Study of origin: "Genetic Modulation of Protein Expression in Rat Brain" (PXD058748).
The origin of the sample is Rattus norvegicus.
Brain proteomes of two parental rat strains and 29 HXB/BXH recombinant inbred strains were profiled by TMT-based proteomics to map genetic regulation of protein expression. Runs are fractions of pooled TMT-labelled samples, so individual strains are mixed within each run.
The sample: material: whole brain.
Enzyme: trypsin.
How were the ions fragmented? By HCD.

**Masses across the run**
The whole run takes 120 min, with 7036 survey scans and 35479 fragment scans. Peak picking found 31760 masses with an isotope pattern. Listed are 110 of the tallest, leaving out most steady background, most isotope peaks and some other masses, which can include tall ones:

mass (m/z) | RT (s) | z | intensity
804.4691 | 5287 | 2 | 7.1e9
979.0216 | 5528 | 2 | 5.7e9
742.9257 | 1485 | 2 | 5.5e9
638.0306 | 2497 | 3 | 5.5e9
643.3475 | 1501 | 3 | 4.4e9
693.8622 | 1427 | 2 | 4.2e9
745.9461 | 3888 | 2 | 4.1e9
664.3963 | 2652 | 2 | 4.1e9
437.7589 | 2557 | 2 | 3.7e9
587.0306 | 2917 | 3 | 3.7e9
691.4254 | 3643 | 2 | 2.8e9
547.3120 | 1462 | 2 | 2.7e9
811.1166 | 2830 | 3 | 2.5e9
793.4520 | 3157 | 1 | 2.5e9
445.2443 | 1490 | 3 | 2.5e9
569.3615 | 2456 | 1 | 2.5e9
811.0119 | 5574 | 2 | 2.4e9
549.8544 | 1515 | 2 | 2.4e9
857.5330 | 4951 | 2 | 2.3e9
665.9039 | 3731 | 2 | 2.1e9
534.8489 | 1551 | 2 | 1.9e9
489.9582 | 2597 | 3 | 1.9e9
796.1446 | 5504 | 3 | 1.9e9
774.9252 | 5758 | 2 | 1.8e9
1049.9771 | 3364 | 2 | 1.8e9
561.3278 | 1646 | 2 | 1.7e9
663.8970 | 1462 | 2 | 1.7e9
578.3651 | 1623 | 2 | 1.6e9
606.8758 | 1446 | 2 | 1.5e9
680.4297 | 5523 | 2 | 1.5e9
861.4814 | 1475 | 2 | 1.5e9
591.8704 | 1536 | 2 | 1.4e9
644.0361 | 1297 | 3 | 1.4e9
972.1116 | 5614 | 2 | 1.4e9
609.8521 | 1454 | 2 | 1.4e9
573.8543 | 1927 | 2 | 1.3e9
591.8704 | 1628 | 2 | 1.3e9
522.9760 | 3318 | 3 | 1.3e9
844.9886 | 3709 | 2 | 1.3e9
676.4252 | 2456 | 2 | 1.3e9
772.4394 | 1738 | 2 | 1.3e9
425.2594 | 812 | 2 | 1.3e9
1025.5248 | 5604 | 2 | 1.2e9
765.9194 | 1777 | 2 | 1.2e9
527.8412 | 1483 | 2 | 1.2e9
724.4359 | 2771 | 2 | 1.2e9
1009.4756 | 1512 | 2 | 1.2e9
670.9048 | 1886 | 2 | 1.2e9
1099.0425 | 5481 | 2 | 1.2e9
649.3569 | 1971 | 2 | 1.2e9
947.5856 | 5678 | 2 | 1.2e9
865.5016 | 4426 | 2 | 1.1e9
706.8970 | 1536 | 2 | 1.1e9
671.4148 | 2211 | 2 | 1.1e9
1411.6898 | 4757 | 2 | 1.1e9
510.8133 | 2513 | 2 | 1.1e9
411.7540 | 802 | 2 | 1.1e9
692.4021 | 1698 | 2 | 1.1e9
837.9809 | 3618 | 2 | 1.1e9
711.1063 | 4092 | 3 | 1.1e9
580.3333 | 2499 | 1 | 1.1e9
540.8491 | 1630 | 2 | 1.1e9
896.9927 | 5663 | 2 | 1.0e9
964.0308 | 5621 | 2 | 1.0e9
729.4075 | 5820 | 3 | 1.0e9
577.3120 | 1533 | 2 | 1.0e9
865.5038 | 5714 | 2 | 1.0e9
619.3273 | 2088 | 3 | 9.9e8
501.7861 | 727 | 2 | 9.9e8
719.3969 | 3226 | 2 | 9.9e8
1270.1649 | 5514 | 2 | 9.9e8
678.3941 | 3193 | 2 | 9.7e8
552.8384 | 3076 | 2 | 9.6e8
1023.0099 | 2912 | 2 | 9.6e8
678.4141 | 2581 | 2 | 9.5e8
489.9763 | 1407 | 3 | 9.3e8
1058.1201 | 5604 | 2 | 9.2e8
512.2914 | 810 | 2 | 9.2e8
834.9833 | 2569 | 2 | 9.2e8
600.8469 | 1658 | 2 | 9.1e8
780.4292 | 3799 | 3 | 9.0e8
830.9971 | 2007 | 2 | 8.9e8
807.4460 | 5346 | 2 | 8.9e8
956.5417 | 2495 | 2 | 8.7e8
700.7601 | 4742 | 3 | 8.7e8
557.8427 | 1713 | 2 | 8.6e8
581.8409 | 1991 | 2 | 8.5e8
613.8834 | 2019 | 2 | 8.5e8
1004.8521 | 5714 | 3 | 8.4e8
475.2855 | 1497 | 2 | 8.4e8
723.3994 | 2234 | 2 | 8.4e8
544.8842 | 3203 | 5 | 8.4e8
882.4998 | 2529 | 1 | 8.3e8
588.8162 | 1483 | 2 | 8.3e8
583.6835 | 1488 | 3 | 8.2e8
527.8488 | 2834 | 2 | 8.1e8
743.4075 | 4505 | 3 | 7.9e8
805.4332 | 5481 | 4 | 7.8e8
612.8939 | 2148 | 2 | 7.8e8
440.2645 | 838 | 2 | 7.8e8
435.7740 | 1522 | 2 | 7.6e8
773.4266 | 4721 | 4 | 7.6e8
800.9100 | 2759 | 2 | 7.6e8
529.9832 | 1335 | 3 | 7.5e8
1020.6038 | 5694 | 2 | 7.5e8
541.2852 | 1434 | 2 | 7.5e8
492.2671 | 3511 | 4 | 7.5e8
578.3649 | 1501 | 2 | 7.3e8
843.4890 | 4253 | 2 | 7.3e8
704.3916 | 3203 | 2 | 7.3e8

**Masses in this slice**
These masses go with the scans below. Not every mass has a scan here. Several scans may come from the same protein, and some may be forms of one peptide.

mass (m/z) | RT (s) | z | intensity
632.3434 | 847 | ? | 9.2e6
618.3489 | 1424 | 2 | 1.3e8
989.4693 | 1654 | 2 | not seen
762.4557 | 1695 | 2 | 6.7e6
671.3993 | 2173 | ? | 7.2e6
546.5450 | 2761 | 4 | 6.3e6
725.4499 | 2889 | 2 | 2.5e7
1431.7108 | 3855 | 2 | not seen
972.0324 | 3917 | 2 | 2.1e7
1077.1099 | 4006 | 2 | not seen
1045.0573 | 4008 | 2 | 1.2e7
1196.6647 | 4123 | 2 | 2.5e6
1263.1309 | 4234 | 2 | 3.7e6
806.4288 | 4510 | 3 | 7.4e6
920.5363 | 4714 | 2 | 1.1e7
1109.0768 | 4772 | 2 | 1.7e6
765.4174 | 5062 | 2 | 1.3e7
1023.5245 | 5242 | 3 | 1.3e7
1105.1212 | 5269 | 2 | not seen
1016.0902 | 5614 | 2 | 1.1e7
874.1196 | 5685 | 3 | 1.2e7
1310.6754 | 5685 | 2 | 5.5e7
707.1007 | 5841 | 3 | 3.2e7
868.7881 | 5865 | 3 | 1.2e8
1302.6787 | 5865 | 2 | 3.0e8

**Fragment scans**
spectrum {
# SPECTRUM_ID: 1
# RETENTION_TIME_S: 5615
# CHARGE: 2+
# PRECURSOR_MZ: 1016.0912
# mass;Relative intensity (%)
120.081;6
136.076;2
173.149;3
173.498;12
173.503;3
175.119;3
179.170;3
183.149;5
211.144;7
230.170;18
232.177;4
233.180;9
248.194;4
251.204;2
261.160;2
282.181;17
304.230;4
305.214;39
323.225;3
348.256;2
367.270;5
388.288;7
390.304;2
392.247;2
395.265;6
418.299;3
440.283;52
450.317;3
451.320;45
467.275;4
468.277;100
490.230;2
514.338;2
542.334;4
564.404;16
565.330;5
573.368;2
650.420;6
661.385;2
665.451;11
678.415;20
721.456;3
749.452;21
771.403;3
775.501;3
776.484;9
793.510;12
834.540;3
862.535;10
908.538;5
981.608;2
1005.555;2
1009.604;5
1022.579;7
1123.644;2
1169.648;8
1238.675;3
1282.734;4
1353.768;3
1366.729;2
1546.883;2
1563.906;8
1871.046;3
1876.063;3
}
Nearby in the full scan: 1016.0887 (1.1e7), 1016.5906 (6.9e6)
Best match: (tmtpro)-YPLALFNDQTLK(tmtpro) - 99%
Marked peaks:
120.081,imm F
136.076,imm Y
183.149,internal PL-CO
211.144,internal PL
261.160,internal LF
282.181,internal PLA
305.214,whole tag
395.265,internal PLAL
440.283,a1+
451.320,y1+
468.277,b1+
490.230,internal LFND
542.334,internal PLALF
564.404,y2+
565.330,b2+
650.420,a3+
665.451,y3+
678.415,b3+
721.456,a4+
749.452,b4+
775.501,y4-H2O+
776.484,y4-NH3+
793.510,y4+
834.540,a5+
862.535,b5+
908.538,y5+
981.608,a6+
1005.555,y6-NH3+
1009.604,b6+
1022.579,y6+
1123.644,b7+
1169.648,y7+
1238.675,b8+
1282.734,y8+
1353.768,y9+
1366.729,b9+
1546.883,y11-NH3+
1563.906,y11+

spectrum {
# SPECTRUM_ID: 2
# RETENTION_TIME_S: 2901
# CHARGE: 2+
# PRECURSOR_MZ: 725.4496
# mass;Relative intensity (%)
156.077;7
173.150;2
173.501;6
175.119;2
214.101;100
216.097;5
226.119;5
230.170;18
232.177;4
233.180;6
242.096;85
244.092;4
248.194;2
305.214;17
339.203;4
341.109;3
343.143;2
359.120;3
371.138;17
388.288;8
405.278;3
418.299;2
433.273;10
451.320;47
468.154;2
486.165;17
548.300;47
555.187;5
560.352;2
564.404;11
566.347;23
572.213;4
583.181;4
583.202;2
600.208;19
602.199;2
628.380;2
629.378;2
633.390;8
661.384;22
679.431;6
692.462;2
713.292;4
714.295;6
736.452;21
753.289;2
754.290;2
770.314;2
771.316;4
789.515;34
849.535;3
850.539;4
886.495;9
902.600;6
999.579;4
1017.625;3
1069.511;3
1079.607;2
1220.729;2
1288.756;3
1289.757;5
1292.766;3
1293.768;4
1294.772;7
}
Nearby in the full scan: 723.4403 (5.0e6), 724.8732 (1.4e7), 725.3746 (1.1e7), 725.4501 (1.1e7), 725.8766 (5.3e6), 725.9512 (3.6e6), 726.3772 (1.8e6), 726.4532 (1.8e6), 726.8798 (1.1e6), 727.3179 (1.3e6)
Best match: (tmtpro)-QDLPQIK(tmtpro) - 99%
Marked peaks:
305.214,whole tag
339.203,internal LPQ
405.278,a1+
433.273,b1+
451.320,y1+
548.300,b2+
564.404,y2+
633.390,a3+
661.384,b3+
692.462,y3+
789.515,y4+
886.495,b5+
902.600,y5+
999.579,b6+
1017.625,y6+

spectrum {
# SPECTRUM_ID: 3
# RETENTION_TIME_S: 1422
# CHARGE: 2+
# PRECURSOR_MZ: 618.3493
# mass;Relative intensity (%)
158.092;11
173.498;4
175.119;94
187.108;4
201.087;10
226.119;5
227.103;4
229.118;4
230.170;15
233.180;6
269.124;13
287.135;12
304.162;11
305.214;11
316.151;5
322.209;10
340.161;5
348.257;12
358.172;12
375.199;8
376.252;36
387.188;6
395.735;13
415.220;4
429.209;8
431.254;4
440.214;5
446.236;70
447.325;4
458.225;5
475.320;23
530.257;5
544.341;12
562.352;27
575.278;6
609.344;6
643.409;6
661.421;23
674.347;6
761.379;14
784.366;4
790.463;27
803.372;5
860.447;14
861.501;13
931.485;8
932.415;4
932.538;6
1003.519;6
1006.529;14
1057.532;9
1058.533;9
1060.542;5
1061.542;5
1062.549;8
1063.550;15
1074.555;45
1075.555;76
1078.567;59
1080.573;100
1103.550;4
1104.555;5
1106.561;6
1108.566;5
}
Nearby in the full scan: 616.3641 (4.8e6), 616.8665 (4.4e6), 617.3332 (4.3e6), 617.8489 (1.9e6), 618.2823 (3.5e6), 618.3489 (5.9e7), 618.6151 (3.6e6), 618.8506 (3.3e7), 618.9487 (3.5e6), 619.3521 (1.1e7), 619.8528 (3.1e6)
Best match: (tmtpro)-AVSVEAAER - 99%
Marked peaks:
158.092,y1-NH3+
175.119,y1+
187.108,internal VS
201.087,internal EA
229.118,internal VE
287.135,y2-NH3+
304.162,y2+
305.214,whole tag
316.151,internal SVE
348.257,a1+
358.172,y3-NH3+
375.199,y3+
376.252,b1+
387.188,internal SVEA
415.220,internal VSVE
429.209,y4-NH3+
446.236,y4+
447.325,a2+
475.320,b2+
544.341,b3-H2O+
562.352,b3+
575.278,y5+
609.344,precursor-H2O++
643.409,b4-H2O+
661.421,b4+
674.347,y6+
761.379,y7+
790.463,b5+
860.447,y8+
861.501,b6+
932.538,b7+

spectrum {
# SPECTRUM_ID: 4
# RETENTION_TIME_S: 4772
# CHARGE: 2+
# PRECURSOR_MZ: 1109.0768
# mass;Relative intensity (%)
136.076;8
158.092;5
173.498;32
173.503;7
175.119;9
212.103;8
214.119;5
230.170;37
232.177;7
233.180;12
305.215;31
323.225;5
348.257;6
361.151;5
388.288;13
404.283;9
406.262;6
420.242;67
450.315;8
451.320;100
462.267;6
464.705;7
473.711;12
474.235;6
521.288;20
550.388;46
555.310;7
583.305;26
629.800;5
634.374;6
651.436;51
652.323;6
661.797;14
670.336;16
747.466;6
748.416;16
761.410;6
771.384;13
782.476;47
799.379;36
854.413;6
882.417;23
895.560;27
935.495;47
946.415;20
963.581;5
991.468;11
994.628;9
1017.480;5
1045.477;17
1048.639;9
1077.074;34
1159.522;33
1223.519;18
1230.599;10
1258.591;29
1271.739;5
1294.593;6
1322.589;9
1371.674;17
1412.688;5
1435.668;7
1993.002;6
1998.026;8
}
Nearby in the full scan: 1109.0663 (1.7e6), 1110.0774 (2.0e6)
Best match: (tmtpro)-DYSEM(ox)YNVIMTVK(tmtpro) - 99%
Marked peaks:
136.076,imm Y
214.119,internal NV
305.215,whole tag
420.242,b1+
451.320,y1+
550.388,y2+
555.310,a2+
583.305,b2+
651.436,y3+
652.323,b3-H2O+
670.336,b3+
771.384,a4+
782.476,y4+
799.379,b4+
882.417,b5-CH4SO+
895.560,y5+
946.415,b5+
994.628,y6+
1045.477,b6-CH4SO+
1077.074,precursor-CH4SO++
1159.522,b7-CH4SO+
1223.519,b7+
1258.591,b8-CH4SO+
1271.739,y8+
1294.593,a8+
1322.589,b8+
1371.674,b9-CH4SO+
1435.668,b9+

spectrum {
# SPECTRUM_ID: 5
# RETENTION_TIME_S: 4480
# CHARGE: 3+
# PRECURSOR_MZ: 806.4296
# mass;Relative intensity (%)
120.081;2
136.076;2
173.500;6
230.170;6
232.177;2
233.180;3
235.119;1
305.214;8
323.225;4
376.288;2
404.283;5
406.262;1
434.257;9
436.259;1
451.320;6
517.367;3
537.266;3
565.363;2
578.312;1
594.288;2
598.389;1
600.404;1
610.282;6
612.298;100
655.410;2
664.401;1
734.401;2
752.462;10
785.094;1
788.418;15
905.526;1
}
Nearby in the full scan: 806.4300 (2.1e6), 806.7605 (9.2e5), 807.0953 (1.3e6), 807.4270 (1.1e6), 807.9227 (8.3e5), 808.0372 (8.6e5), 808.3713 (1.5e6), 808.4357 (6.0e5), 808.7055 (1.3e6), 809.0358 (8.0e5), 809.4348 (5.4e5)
Best match: (tmtpro)-VLM(ox)YGTELDADHPGFK(tmtpro) - 90%
Marked peaks:
120.081,imm F
136.076,imm Y
305.214,whole tag
376.288,a1+
404.283,b1+
451.320,y1+
517.367,b2+
598.389,y2+
600.404,b3-CH4SO+
655.410,y3+
664.401,b3+
752.462,y4+
785.094,precursor-CH4SO+++

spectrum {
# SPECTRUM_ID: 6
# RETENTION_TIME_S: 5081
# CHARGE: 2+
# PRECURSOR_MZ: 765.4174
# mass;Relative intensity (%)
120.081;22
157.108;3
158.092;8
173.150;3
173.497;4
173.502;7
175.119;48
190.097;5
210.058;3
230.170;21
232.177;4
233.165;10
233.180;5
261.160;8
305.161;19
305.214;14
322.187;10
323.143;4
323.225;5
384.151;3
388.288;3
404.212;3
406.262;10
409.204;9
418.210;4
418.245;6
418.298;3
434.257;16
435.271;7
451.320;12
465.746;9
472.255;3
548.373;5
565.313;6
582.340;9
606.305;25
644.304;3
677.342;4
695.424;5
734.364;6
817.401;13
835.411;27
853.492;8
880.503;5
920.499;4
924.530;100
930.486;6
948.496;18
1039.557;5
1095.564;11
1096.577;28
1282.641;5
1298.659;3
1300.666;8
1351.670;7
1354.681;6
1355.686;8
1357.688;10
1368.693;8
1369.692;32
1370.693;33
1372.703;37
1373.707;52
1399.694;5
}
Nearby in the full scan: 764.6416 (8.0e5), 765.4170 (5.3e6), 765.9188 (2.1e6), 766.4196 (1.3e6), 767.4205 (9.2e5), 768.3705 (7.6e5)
Best match: (tmtpro)-EGDAGTIFLFR - 99%
Marked peaks:
120.081,imm F
157.108,y1-H2O+
158.092,y1-NH3+
175.119,y1+
233.165,internal IF-CO
261.160,internal IF
305.161,y2-NH3+
305.214,whole tag
322.187,y2+
406.262,a1+
418.245,y3-NH3+
434.257,b1+
435.271,y3+
565.313,y4-NH3+
582.340,y4+
606.305,b3+
677.342,b4+
695.424,y5+
734.364,b5+
817.401,b6-H2O+
835.411,b6+
853.492,y7+
920.499,a7+
924.530,y8+
930.486,b7-H2O+
948.496,b7+
1039.557,y9+
1095.564,b8+
1096.577,y10+

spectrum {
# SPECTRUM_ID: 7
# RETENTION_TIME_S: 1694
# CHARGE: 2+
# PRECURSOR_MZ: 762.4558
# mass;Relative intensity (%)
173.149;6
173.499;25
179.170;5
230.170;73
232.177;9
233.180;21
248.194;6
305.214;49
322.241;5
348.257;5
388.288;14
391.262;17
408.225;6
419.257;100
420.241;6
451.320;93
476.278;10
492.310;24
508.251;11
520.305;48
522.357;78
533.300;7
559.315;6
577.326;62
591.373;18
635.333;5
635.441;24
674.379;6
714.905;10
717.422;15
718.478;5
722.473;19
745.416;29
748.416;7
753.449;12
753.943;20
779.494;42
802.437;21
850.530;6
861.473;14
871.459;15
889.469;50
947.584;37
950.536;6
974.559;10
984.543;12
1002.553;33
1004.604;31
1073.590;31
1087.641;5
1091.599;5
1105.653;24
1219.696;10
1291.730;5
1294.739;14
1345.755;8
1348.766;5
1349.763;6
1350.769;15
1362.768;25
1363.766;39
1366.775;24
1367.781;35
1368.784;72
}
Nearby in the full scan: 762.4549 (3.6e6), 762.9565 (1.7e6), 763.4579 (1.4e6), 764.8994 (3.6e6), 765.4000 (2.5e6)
Best match: (tmtpro)-NTGPAGSIAK(tmtpro) - 99%
Marked peaks:
305.214,whole tag
391.262,a1+
419.257,b1+
451.320,y1+
492.310,a2+
520.305,b2+
522.357,y2+
559.315,b3-H2O+
577.326,b3+
635.441,y3+
674.379,b4+
717.422,a5+
722.473,y4+
745.416,b5+
753.449,precursor-H2O++
753.943,precursor-NH3++
779.494,y5+
802.437,b6+
850.530,y6+
861.473,a7+
871.459,b7-H2O+
889.469,b7+
947.584,y7+
974.559,a8+
984.543,b8-H2O+
1002.553,b8+
1004.604,y8+
1073.590,b9+
1087.641,y9-H2O+
1105.653,y9+

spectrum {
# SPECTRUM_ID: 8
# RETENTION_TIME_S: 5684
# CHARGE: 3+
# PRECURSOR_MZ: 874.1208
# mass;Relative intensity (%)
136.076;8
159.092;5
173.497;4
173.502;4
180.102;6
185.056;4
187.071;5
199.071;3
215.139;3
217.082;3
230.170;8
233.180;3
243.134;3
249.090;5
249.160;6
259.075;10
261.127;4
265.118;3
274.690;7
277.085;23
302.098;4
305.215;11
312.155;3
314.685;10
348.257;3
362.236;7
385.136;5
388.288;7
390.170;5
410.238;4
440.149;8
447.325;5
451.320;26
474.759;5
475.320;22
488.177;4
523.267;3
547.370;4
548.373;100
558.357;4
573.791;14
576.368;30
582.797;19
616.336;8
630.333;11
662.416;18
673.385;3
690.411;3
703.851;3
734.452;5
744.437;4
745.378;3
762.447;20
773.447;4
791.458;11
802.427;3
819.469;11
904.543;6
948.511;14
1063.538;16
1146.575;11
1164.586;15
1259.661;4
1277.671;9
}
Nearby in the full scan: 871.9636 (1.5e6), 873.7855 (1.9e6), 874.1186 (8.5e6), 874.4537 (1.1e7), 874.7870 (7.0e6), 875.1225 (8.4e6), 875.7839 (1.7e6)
Best match: (tmtpro)-GITWGEDTLM(ox)EYLENPK(tmtpro) - 99%
Marked peaks:
136.076,imm Y
159.092,imm W
187.071,internal GE
199.071,internal DT-H2O
215.139,internal IT
217.082,internal DT
243.134,internal LE
249.090,internal M(ox)E-CO
259.075,internal M(ox)E-H2O
261.127,internal LM(ox)
274.690,y2++
277.085,internal M(ox)E
302.098,internal GED
305.215,whole tag
362.236,b1+
390.170,internal LM(ox)E
440.149,internal M(ox)EY
447.325,a2+
451.320,y1+
475.320,b2+
488.177,internal WGED
548.373,y2+
558.357,b3-H2O+
576.368,b3+
662.416,y3+
734.452,a4+
744.437,b4-H2O+
762.447,b4+
773.447,y4-H2O+
791.458,y4+
819.469,b5+
904.543,y5+
948.511,b6+
1063.538,b7+
1146.575,b8-H2O+
1164.586,b8+
1259.661,b9-H2O+
1277.671,b9+

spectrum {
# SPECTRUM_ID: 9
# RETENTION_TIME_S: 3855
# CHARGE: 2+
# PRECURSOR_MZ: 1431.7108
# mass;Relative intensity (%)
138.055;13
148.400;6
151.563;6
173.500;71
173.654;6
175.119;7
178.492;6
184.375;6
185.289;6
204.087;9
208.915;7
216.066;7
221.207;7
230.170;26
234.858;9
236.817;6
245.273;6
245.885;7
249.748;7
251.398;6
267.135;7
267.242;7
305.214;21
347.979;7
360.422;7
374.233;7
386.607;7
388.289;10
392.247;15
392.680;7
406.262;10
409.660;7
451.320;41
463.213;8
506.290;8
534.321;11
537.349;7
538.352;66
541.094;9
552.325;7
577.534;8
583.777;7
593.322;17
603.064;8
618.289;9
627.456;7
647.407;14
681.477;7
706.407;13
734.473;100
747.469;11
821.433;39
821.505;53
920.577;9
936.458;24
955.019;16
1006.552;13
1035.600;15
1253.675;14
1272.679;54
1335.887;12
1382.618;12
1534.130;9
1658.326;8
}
Best match: (tmtpro)-SNSLDDSTEEVQSMDVSPVSK(tmtpro) - 99%
Marked peaks:
305.214,whole tag
392.247,b1+
451.320,y1+
506.290,b2+
538.352,y2+
593.322,b3+
706.407,b4+
734.473,y4+
821.433,b5+
821.505,y5+
920.577,y6+
936.458,b6+
1035.600,y7+
1253.675,y9+
1382.618,b10+

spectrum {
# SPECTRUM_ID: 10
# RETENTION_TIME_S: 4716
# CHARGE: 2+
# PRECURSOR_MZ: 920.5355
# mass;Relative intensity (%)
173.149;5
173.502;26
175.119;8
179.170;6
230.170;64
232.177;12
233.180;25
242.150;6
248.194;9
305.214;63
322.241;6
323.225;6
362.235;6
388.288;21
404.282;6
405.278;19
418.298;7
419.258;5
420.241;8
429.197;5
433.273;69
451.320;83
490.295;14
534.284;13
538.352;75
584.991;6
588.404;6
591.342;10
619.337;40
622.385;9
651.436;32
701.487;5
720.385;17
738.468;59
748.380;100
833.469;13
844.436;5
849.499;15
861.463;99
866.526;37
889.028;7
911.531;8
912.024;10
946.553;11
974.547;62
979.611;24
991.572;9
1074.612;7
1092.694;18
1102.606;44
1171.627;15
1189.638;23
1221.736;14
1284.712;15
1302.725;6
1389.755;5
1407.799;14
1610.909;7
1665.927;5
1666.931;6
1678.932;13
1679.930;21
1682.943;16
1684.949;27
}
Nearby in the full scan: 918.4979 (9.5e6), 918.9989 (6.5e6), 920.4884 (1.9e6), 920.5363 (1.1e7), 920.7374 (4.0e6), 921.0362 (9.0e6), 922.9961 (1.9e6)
Best match: (tmtpro)-QGEELLQSLSK(tmtpro) - 99%
Marked peaks:
242.150,internal LQ
305.214,whole tag
405.278,a1+
429.197,internal GEEL
433.273,b1+
451.320,y1+
490.295,b2+
538.352,y2+
591.342,a3+
619.337,b3+
651.436,y3+
720.385,a4+
738.468,y4+
748.380,b4+
833.469,a5+
844.436,b5-NH3+
849.499,y5-NH3+
861.463,b5+
866.526,y5+
911.531,precursor-H2O++
912.024,precursor-NH3++
946.553,a6+
974.547,b6+
979.611,y6+
1074.612,a7+
1092.694,y7+
1102.606,b7+
1171.627,b8-H2O+
1189.638,b8+
1221.736,y8+
1284.712,b9-H2O+
1302.725,b9+
1389.755,b10+
1407.799,y10+

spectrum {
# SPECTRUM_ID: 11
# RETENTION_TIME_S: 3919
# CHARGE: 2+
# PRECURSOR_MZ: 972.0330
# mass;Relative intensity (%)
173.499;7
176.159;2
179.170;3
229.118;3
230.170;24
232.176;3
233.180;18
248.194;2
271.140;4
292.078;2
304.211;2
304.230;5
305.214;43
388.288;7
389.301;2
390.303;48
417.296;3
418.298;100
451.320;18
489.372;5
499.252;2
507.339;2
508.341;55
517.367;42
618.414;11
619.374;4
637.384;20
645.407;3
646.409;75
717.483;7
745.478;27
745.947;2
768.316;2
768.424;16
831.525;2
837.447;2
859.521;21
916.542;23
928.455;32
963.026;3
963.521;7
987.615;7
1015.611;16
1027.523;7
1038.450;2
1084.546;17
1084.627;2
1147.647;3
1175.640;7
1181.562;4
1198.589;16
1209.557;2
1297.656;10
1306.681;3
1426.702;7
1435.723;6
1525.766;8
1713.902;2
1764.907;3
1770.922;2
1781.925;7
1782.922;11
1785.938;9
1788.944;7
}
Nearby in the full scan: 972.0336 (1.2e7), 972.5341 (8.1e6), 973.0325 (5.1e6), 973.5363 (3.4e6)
Best match: (tmtpro)-IVEVNGVC(cam)MEGK(tmtpro) - 99%
Marked peaks:
229.118,internal VE
271.140,internal VNG
292.078,internal C(cam)M
305.214,whole tag
390.303,a1+
418.298,b1+
451.320,y1+
489.372,a2+
508.341,y2+
517.367,b2+
618.414,a3+
619.374,y3-H2O+
637.384,y3+
646.409,b3+
717.483,a4+
745.478,b4+
768.424,y4+
831.525,a5+
859.521,b5+
916.542,b6+
928.455,y5+
963.026,precursor-H2O++
963.521,precursor-NH3++
987.615,a7+
1015.611,b7+
1027.523,y6+
1084.546,y7+
1147.647,a8+
1175.640,b8+
1181.562,y8-NH3+
1198.589,y8+
1297.656,y9+
1306.681,b9+
1426.702,y10+
1435.723,b10+
1525.766,y11+

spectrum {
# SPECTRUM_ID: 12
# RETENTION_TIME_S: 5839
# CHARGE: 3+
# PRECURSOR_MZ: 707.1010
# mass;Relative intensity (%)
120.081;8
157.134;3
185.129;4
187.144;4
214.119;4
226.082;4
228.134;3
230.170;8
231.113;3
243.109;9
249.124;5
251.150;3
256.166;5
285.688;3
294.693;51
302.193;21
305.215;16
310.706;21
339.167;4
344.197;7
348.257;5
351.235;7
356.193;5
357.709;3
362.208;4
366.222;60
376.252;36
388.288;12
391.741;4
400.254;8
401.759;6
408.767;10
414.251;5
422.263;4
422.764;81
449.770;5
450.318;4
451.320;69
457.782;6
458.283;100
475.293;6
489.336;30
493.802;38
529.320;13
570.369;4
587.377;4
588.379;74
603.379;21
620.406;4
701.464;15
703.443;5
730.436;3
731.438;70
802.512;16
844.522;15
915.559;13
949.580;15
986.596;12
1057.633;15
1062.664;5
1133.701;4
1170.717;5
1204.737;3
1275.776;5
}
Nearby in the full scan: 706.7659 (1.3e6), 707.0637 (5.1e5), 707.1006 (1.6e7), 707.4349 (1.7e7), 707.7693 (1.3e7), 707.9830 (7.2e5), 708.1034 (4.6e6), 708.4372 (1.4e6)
Best match: (tmtpro)-AINQIAAALFTIHK(tmtpro) - 99%
Marked peaks:
120.081,imm F
157.134,internal IA-CO
185.129,internal IA
214.119,internal AAA
228.134,internal IN
231.113,internal FT-H2O
243.109,internal NQ
249.124,internal FT
251.150,internal IH
256.166,internal IAA
294.693,y2++
305.215,whole tag
344.197,internal LFT-H2O
348.257,a1+
351.235,y3++
356.193,internal INQ
362.208,internal LFT
376.252,b1+
401.759,y4++
451.320,y1+
475.293,y5++
489.336,b2+
570.369,y2-H2O+
588.379,y2+
603.379,b3+
701.464,y3+
703.443,a4+
731.438,b4+
802.512,y4+
844.522,b5+
915.559,b6+
949.580,y5+
986.596,b7+
1057.633,b8+
1062.664,y6+
1133.701,y7+
1170.717,b9+
1204.737,y8+
1275.776,y9+

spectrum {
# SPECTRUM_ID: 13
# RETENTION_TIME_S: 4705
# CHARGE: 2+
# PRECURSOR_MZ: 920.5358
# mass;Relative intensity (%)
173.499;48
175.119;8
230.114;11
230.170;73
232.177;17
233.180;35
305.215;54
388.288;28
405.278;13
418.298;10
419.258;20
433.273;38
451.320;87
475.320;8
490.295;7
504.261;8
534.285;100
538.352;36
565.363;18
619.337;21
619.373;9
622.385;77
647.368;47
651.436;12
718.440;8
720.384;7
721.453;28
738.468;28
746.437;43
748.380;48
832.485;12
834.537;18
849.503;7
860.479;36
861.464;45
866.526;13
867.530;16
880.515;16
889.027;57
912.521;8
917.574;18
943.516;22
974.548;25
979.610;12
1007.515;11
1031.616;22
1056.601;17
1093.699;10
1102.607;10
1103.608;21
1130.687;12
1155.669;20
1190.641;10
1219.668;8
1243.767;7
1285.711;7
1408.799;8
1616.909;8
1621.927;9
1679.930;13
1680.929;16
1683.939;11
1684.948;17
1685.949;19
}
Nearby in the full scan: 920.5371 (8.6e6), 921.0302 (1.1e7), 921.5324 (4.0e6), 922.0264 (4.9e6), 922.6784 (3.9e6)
Same precursor as scan 10 and at about the same time. Recurring here: that scan's b6+, b7+, y1+, y2+, y3+, y4+, y5+ and y6+.
Best match: (tmtpro)-QGEELLQSLSK(tmtpro) - 99%
Marked peaks:
305.215,whole tag
405.278,a1+
433.273,b1+
451.320,y1+
490.295,b2+
538.352,y2+
619.337,b3+
651.436,y3+
720.384,a4+
738.468,y4+
748.380,b4+
849.503,y5-NH3+
861.464,b5+
866.526,y5+
974.548,b6+
979.610,y6+
1102.607,b7+

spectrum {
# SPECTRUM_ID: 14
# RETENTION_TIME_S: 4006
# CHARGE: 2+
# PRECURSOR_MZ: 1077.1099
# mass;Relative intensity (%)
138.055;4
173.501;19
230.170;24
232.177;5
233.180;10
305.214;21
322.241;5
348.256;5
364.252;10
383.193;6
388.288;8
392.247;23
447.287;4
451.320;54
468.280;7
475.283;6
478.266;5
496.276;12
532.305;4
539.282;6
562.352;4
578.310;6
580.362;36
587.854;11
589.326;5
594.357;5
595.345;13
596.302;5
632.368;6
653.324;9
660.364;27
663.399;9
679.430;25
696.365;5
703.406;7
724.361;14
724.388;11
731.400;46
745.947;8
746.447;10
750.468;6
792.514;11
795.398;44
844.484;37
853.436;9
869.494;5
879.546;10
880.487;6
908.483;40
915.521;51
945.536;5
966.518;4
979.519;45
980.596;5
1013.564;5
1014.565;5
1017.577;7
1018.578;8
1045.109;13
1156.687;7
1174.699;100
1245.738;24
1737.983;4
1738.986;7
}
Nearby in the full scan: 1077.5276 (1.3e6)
Best match: (tmtpro)-SM(ox)GGAAIAPPTSLVEK(tmtpro) - 99%
Marked peaks:
305.214,whole tag
364.252,a1+
383.193,internal PPTS
392.247,b1+
451.320,y1+
475.283,b2-CH4SO+
496.276,internal PPTSL
532.305,b3-CH4SO+
539.282,b2+
562.352,y2-H2O+
580.362,y2+
587.854,y8++
589.326,b4-CH4SO+
595.345,internal PPTSLV
596.302,b3+
653.324,b4+
660.364,b5-CH4SO+
679.430,y3+
696.365,a5+
724.361,b5+
731.400,b6-CH4SO+
792.514,y4+
795.398,b6+
844.484,b7-CH4SO+
879.546,y5+
880.487,a7+
908.483,b7+
915.521,b8-CH4SO+
979.519,b8+
980.596,y6+
1045.109,precursor-CH4SO++
1156.687,y8-H2O+
1174.699,y8+
1245.738,y9+

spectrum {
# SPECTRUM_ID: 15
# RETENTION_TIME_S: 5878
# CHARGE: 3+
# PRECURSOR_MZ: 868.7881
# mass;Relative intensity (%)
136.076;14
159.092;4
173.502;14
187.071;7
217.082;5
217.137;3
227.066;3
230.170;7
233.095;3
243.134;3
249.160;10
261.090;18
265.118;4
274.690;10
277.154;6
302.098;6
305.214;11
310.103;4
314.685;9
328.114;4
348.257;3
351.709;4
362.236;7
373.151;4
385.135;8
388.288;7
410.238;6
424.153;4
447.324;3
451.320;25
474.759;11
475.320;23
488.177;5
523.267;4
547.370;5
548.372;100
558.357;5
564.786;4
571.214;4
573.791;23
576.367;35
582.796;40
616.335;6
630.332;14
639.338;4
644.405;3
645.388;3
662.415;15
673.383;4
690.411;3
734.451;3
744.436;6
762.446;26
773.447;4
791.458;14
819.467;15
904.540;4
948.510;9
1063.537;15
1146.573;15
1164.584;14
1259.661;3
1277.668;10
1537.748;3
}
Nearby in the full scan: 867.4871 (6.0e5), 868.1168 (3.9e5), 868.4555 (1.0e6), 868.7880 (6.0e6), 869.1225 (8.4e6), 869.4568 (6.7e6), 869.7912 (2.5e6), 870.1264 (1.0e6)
Compared with scan 8, the neutral mass is about 16.00 Da lighter. The peaks in common include that scan's b8+, b9+, y1+, y2+, y2++, y3+, y4+ and y5+.
Best match: (tmtpro)-GITWGEDTLMEYLENPK(tmtpro) - 99%
Marked peaks:
136.076,imm Y
159.092,imm W
187.071,internal GE
217.082,internal DT
233.095,internal ME-CO
243.134,internal LE
249.160,internal YL-CO
261.090,internal ME
274.690,y2++
277.154,internal YL
302.098,internal GED
305.214,whole tag
362.236,b1+
373.151,internal WGE
424.153,internal MEY
447.324,a2+
451.320,y1+
475.320,b2+
488.177,internal WGED
548.372,y2+
558.357,b3-H2O+
576.367,b3+
644.405,y3-H2O+
645.388,y3-NH3+
662.415,y3+
734.451,a4+
744.436,b4-H2O+
762.446,b4+
773.447,y4-H2O+
791.458,y4+
819.467,b5+
904.540,y5+
948.510,b6+
1063.537,b7+
1146.573,b8-H2O+
1164.584,b8+
1259.661,b9-H2O+
1277.668,b9+
1537.748,b11+

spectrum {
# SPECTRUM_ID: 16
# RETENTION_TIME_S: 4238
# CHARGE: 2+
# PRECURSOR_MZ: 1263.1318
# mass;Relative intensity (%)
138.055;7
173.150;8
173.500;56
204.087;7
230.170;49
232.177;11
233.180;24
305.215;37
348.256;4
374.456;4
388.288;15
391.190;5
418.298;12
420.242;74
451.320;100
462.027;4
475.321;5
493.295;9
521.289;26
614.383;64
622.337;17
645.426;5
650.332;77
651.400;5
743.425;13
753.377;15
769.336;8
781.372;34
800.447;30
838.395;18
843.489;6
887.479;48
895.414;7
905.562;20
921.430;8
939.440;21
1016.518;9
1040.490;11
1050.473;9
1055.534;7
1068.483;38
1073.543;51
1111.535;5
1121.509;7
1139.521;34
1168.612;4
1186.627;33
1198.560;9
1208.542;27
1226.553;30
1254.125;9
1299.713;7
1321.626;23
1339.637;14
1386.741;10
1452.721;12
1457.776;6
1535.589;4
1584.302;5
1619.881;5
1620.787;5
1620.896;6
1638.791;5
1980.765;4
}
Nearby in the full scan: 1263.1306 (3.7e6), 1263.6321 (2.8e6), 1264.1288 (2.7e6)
Best match: (tmtpro)-DTEMGTEASILGESGEYK(tmtpro) - 99%
Marked peaks:
305.215,whole tag
420.242,b1+
451.320,y1+
493.295,a2+
521.289,b2+
614.383,y2+
622.337,a3+
650.332,b3+
743.425,y3+
753.377,a4+
781.372,b4+
800.447,y4+
838.395,b5+
887.479,y5+
921.430,b6-H2O+
939.440,b6+
1016.518,y6+
1040.490,a7+
1050.473,b7-H2O+
1055.534,y7-H2O+
1068.483,b7+
1073.543,y7+
1121.509,b8-H2O+
1139.521,b8+
1168.612,y8-H2O+
1186.627,y8+
1198.560,a9+
1208.542,b9-H2O+
1226.553,b9+
1254.125,precursor-H2O++
1299.713,y9+
1321.626,b10-H2O+
1339.637,b10+
1386.741,y10+
1452.721,b11+
1457.776,y11+
1620.787,b13-H2O+
1638.791,b13+

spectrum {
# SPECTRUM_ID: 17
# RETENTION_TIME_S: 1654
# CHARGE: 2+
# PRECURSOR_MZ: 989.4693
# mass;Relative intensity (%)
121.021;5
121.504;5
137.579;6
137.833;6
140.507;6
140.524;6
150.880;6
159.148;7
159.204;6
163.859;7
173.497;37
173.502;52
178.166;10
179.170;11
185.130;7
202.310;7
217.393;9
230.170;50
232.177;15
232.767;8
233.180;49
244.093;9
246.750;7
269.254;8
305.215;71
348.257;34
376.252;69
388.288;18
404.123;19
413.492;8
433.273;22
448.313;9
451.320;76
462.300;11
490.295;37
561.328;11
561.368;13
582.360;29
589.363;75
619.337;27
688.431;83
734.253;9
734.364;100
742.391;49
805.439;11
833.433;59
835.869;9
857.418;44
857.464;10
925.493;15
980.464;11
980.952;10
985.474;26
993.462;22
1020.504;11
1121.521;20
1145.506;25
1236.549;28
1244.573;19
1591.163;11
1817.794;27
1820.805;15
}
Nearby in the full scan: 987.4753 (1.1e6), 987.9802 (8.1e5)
Best match: (tmtpro)-ANEDVC(cam)QDC(cam)MK(tmtpro) - 99%
Marked peaks:
244.093,internal NE
305.215,whole tag
348.257,a1+
376.252,b1+
404.123,internal C(cam)QD
451.320,y1+
462.300,a2+
490.295,b2+
582.360,y2+
619.337,b3+
734.364,b4+
742.391,y3+
805.439,a5+
833.433,b5+
857.418,y4+
980.464,precursor-H2O++
980.952,precursor-NH3++
985.474,y5+
993.462,b6+
1121.521,b7+
1145.506,y6+
1236.549,b8+
1244.573,y7+

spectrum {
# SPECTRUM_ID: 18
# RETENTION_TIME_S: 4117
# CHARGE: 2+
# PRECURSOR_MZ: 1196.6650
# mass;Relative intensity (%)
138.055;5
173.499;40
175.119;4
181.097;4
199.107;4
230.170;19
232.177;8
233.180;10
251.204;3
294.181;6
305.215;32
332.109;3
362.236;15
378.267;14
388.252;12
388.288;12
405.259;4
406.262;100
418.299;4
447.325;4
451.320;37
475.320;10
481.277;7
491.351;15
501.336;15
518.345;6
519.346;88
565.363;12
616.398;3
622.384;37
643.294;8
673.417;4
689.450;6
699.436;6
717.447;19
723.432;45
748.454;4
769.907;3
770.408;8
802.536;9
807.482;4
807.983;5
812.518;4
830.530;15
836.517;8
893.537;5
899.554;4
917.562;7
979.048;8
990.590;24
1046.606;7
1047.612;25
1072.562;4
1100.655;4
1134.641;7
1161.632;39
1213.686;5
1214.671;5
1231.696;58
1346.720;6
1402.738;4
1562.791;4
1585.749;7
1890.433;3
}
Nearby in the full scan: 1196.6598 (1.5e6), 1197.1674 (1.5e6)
Best match: (tmtpro)-TLPTLSEDPSGPGITGNK(tmtpro) - 99%
Marked peaks:
181.097,internal PT-H2O
199.107,internal PT
305.215,whole tag
332.109,internal SED
378.267,a1+
406.262,b1+
451.320,y1+
491.351,a2+
501.336,b2-H2O+
519.346,b2+
565.363,y2+
616.398,b3+
622.384,y3+
643.294,internal PTLSED
689.450,a4+
699.436,b4-H2O+
717.447,b4+
723.432,y4+
802.536,a5+
812.518,b5-H2O+
830.530,b5+
836.517,y5+
893.537,y6+
899.554,b6-H2O+
917.562,b6+
990.590,y7+
1046.606,b7+
1047.612,y8+
1134.641,y9+
1161.632,b8+
1213.686,y10-H2O+
1214.671,y10-NH3+
1231.696,y10+
1346.720,y11+
1402.738,b11+
1562.791,y13+

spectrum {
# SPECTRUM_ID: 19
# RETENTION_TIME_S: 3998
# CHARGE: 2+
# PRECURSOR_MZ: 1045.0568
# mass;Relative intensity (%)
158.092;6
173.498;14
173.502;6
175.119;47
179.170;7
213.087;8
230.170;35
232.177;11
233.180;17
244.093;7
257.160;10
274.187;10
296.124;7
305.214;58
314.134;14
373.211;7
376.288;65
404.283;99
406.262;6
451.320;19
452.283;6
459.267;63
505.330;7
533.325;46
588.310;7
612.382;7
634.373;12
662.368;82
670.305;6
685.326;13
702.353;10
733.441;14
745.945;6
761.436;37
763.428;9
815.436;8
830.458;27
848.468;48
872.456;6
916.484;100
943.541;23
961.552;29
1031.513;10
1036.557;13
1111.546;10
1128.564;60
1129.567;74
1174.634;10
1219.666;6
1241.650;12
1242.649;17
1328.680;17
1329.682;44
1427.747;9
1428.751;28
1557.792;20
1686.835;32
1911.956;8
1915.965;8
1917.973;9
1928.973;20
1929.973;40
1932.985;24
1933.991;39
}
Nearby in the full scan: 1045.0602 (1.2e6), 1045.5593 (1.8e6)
Best match: (tmtpro)-VEEVSLPDTINEGQVR - 99%
Marked peaks:
158.092,y1-NH3+
175.119,y1+
213.087,internal PD
244.093,internal NE
257.160,y2-NH3+
274.187,y2+
296.124,internal PDT-H2O
305.214,whole tag
314.134,internal PDT
376.288,a1+
404.283,b1+
459.267,y4+
505.330,a2+
533.325,b2+
588.310,y5+
634.373,a3+
662.368,b3+
670.305,internal PDTINE
685.326,y6-NH3+
702.353,y6+
733.441,a4+
761.436,b4+
815.436,y7+
830.458,b5-H2O+
848.468,b5+
916.484,y8+
943.541,b6-H2O+
961.552,b6+
1031.513,y9+
1111.546,y10-NH3+
1128.564,y10+
1129.567,y10+ iso1
1241.650,y11+
1242.649,y11+ iso1
1328.680,y12+
1427.747,y13+

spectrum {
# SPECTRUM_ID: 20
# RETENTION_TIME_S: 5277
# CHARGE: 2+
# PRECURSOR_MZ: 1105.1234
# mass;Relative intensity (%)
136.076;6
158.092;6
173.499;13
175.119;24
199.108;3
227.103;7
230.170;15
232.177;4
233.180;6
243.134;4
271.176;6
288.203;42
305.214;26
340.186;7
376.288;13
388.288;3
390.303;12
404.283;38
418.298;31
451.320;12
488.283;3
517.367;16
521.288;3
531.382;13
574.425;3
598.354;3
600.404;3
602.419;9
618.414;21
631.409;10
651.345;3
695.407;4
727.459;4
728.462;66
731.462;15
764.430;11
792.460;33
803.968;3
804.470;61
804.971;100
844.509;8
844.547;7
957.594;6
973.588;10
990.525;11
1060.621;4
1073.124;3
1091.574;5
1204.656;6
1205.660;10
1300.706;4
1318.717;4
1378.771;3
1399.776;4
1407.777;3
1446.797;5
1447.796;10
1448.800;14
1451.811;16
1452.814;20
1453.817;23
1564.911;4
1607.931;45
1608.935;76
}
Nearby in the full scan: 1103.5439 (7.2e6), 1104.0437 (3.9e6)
Best match: (tmtpro)-IIAELESGGGSVPPM(ox)K(tmtpro) - 99%
Marked peaks:
305.214,whole tag
390.303,a1+
418.298,b1+
451.320,y1+
531.382,b2+
574.425,a3+
598.354,y2+
602.419,b3+
631.409,y3-CH4SO+
695.407,y3+
728.462,y4-CH4SO+
731.462,b4+
792.460,y4+
844.547,b5+
973.588,b6+
1060.621,b7+
1073.124,precursor-CH4SO++
1300.706,b11-H2O+
1318.717,b11+
1399.776,b12-H2O+

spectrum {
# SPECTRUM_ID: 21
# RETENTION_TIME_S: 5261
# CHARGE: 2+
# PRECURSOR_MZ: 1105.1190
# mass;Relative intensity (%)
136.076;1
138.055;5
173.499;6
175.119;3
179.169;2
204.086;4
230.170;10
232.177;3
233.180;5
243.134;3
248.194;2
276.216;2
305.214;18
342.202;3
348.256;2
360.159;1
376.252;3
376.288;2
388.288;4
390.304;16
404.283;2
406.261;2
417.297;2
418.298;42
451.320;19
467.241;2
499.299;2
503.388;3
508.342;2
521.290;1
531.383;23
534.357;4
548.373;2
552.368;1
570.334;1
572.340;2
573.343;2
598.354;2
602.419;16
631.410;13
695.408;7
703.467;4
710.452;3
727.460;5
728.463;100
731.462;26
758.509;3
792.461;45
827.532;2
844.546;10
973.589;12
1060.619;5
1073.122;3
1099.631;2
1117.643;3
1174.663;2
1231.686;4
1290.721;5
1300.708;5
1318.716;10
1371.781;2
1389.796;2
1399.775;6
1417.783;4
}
The same precursor as scan 20 and at about the same time. The peaks in common include scan 20's b5+, b6+, b7+, b11+, y1+, y2+, y3+ and y4+.
Best match: (tmtpro)-IIAELESGGGSVPPM(ox)K(tmtpro) - 99%
Marked peaks:
243.134,internal EL
305.214,whole tag
390.304,a1+
418.298,b1+
451.320,y1+
503.388,a2+
531.383,b2+
534.357,y2-CH4SO+
598.354,y2+
602.419,b3+
631.410,y3-CH4SO+
695.408,y3+
703.467,a4+
728.463,y4-CH4SO+
731.462,b4+
792.461,y4+
827.532,y5-CH4SO+
844.546,b5+
973.589,b6+
1060.619,b7+
1073.122,precursor-CH4SO++
1099.631,b8-H2O+
1117.643,b8+
1174.663,b9+
1231.686,b10+
1290.721,a11+
1300.708,b11-H2O+
1318.716,b11+
1389.796,a12+
1399.775,b12-H2O+
1417.783,b12+

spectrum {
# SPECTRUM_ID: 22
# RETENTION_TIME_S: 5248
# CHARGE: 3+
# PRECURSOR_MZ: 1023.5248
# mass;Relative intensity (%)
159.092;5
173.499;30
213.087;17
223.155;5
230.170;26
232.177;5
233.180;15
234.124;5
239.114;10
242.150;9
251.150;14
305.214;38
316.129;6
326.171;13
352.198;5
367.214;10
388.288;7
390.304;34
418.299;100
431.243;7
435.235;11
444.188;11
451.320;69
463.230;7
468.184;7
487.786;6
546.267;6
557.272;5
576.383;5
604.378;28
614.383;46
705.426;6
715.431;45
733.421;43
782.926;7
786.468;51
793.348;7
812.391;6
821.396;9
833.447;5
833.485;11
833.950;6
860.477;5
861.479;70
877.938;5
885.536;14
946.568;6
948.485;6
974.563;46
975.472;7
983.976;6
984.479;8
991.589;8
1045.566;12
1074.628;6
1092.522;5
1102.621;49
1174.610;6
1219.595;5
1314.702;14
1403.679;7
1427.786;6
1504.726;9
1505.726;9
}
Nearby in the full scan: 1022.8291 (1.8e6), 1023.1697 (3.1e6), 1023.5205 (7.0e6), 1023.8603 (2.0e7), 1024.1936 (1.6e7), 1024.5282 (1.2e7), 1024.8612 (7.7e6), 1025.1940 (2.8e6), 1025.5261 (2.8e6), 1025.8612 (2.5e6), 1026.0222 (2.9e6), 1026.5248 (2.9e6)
Best match: (tmtpro)-IWEQIQPDLHTNDEC(cam)VATYK(tmtpro) - 99%
Marked peaks:
159.092,imm W
213.087,internal PD
223.155,internal LH-CO
239.114,internal HT
242.150,internal QI
251.150,internal LH
305.214,whole tag
316.129,internal WE
326.171,internal PDL
352.198,internal LHT
390.304,a1+
418.299,b1+
444.188,internal WEQ
451.320,y1+
463.230,internal PDLH
468.184,internal HTND
557.272,internal WEQI
576.383,a2+
604.378,b2+
614.383,y2+
705.426,a3+
715.431,y3+
733.421,b3+
782.926,b10++
786.468,y4+
812.391,y11-H2O++
821.396,y11++
833.447,b11++
833.485,a4+
833.950,b11++ iso1
861.479,b4+
877.938,y12++
885.536,y5+
946.568,a5+
974.563,b5+
975.472,y14-NH3++
983.976,y14++
984.479,y14++ iso1
1045.566,y6+
1074.628,a6+
1092.522,b15++
1102.621,b6+
1174.610,y7+
1219.595,b18-NH3++
1314.702,b8+
1403.679,y9+
1427.786,b9+
1504.726,y10+
1505.726,y10+ iso1

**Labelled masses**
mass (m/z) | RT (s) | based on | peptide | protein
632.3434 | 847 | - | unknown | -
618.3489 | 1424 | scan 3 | (tmtpro)-AVSVEAAER | Srcin1
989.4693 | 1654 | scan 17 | (tmtpro)-ANEDVC(cam)QDC(cam)MK(tmtpro) | Psap
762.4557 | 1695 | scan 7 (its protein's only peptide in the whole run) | (tmtpro)-NTGPAGSIAK(tmtpro) | Dnaaf9 (rests on one peptide)
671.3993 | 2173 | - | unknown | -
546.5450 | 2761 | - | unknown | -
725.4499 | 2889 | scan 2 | (tmtpro)-QDLPQIK(tmtpro) | Rmnd1
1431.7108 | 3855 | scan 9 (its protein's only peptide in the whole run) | (tmtpro)-SNSLDDSTEEVQSMDVSPVSK(tmtpro) | Map7d2 (rests on one peptide)
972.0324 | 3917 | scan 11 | (tmtpro)-IVEVNGVC(cam)MEGK(tmtpro) | Nherf1
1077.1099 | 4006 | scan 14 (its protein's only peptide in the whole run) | (tmtpro)-SM(ox)GGAAIAPPTSLVEK(tmtpro) | Rbm17 (rests on one peptide)
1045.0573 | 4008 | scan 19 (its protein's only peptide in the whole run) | (tmtpro)-VEEVSLPDTINEGQVR | Ptgr2 (rests on one peptide)
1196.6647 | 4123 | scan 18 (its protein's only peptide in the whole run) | (tmtpro)-TLPTLSEDPSGPGITGNK(tmtpro) | Trpv2 (rests on one peptide)
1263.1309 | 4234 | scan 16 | (tmtpro)-DTEMGTEASILGESGEYK(tmtpro) | Ptrh2
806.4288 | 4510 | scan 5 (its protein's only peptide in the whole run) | (tmtpro)-VLM(ox)YGTELDADHPGFK(tmtpro) | Tph2 (rests on one peptide)
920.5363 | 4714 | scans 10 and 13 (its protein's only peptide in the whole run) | (tmtpro)-QGEELLQSLSK(tmtpro) | Gcn1 (rests on one peptide)
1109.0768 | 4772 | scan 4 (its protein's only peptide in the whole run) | (tmtpro)-DYSEM(ox)YNVIMTVK(tmtpro) | Slc6a17 (rests on one peptide)
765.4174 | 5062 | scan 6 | (tmtpro)-EGDAGTIFLFR | Rmnd1
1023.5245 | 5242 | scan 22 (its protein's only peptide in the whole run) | (tmtpro)-IWEQIQPDLHTNDEC(cam)VATYK(tmtpro) | Aimp1 (rests on one peptide)
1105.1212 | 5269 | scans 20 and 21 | (tmtpro)-IIAELESGGGSVPPM(ox)K(tmtpro) | Srcin1
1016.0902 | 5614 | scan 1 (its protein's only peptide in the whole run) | (tmtpro)-YPLALFNDQTLK(tmtpro) | Serping1 (rests on one peptide)
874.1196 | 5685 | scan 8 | (tmtpro)-GITWGEDTLM(ox)EYLENPK(tmtpro) | Cycs
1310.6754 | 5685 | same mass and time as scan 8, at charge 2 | (tmtpro)-GITWGEDTLM(ox)EYLENPK(tmtpro) | Cycs
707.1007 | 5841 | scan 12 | (tmtpro)-AINQIAAALFTIHK(tmtpro) | Nckap1
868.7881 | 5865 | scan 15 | (tmtpro)-GITWGEDTLMEYLENPK(tmtpro) | Cycs
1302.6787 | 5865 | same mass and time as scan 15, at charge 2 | (tmtpro)-GITWGEDTLMEYLENPK(tmtpro) | Cycs

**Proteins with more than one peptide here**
- Scans 2 and 6: 2 peptides of Required for meiotic nuclear division 1 homolog (Rmnd1, E9PU34). These scans cover residues 140-146 and 221-231 of its 450 residues.
- Scans 3, 20 and 21: 2 peptides of SRC kinase signaling inhibitor 1 (Srcin1, Q9QXY2). These scans cover residues 939-947 and 1119-1134 of its 1197 residues.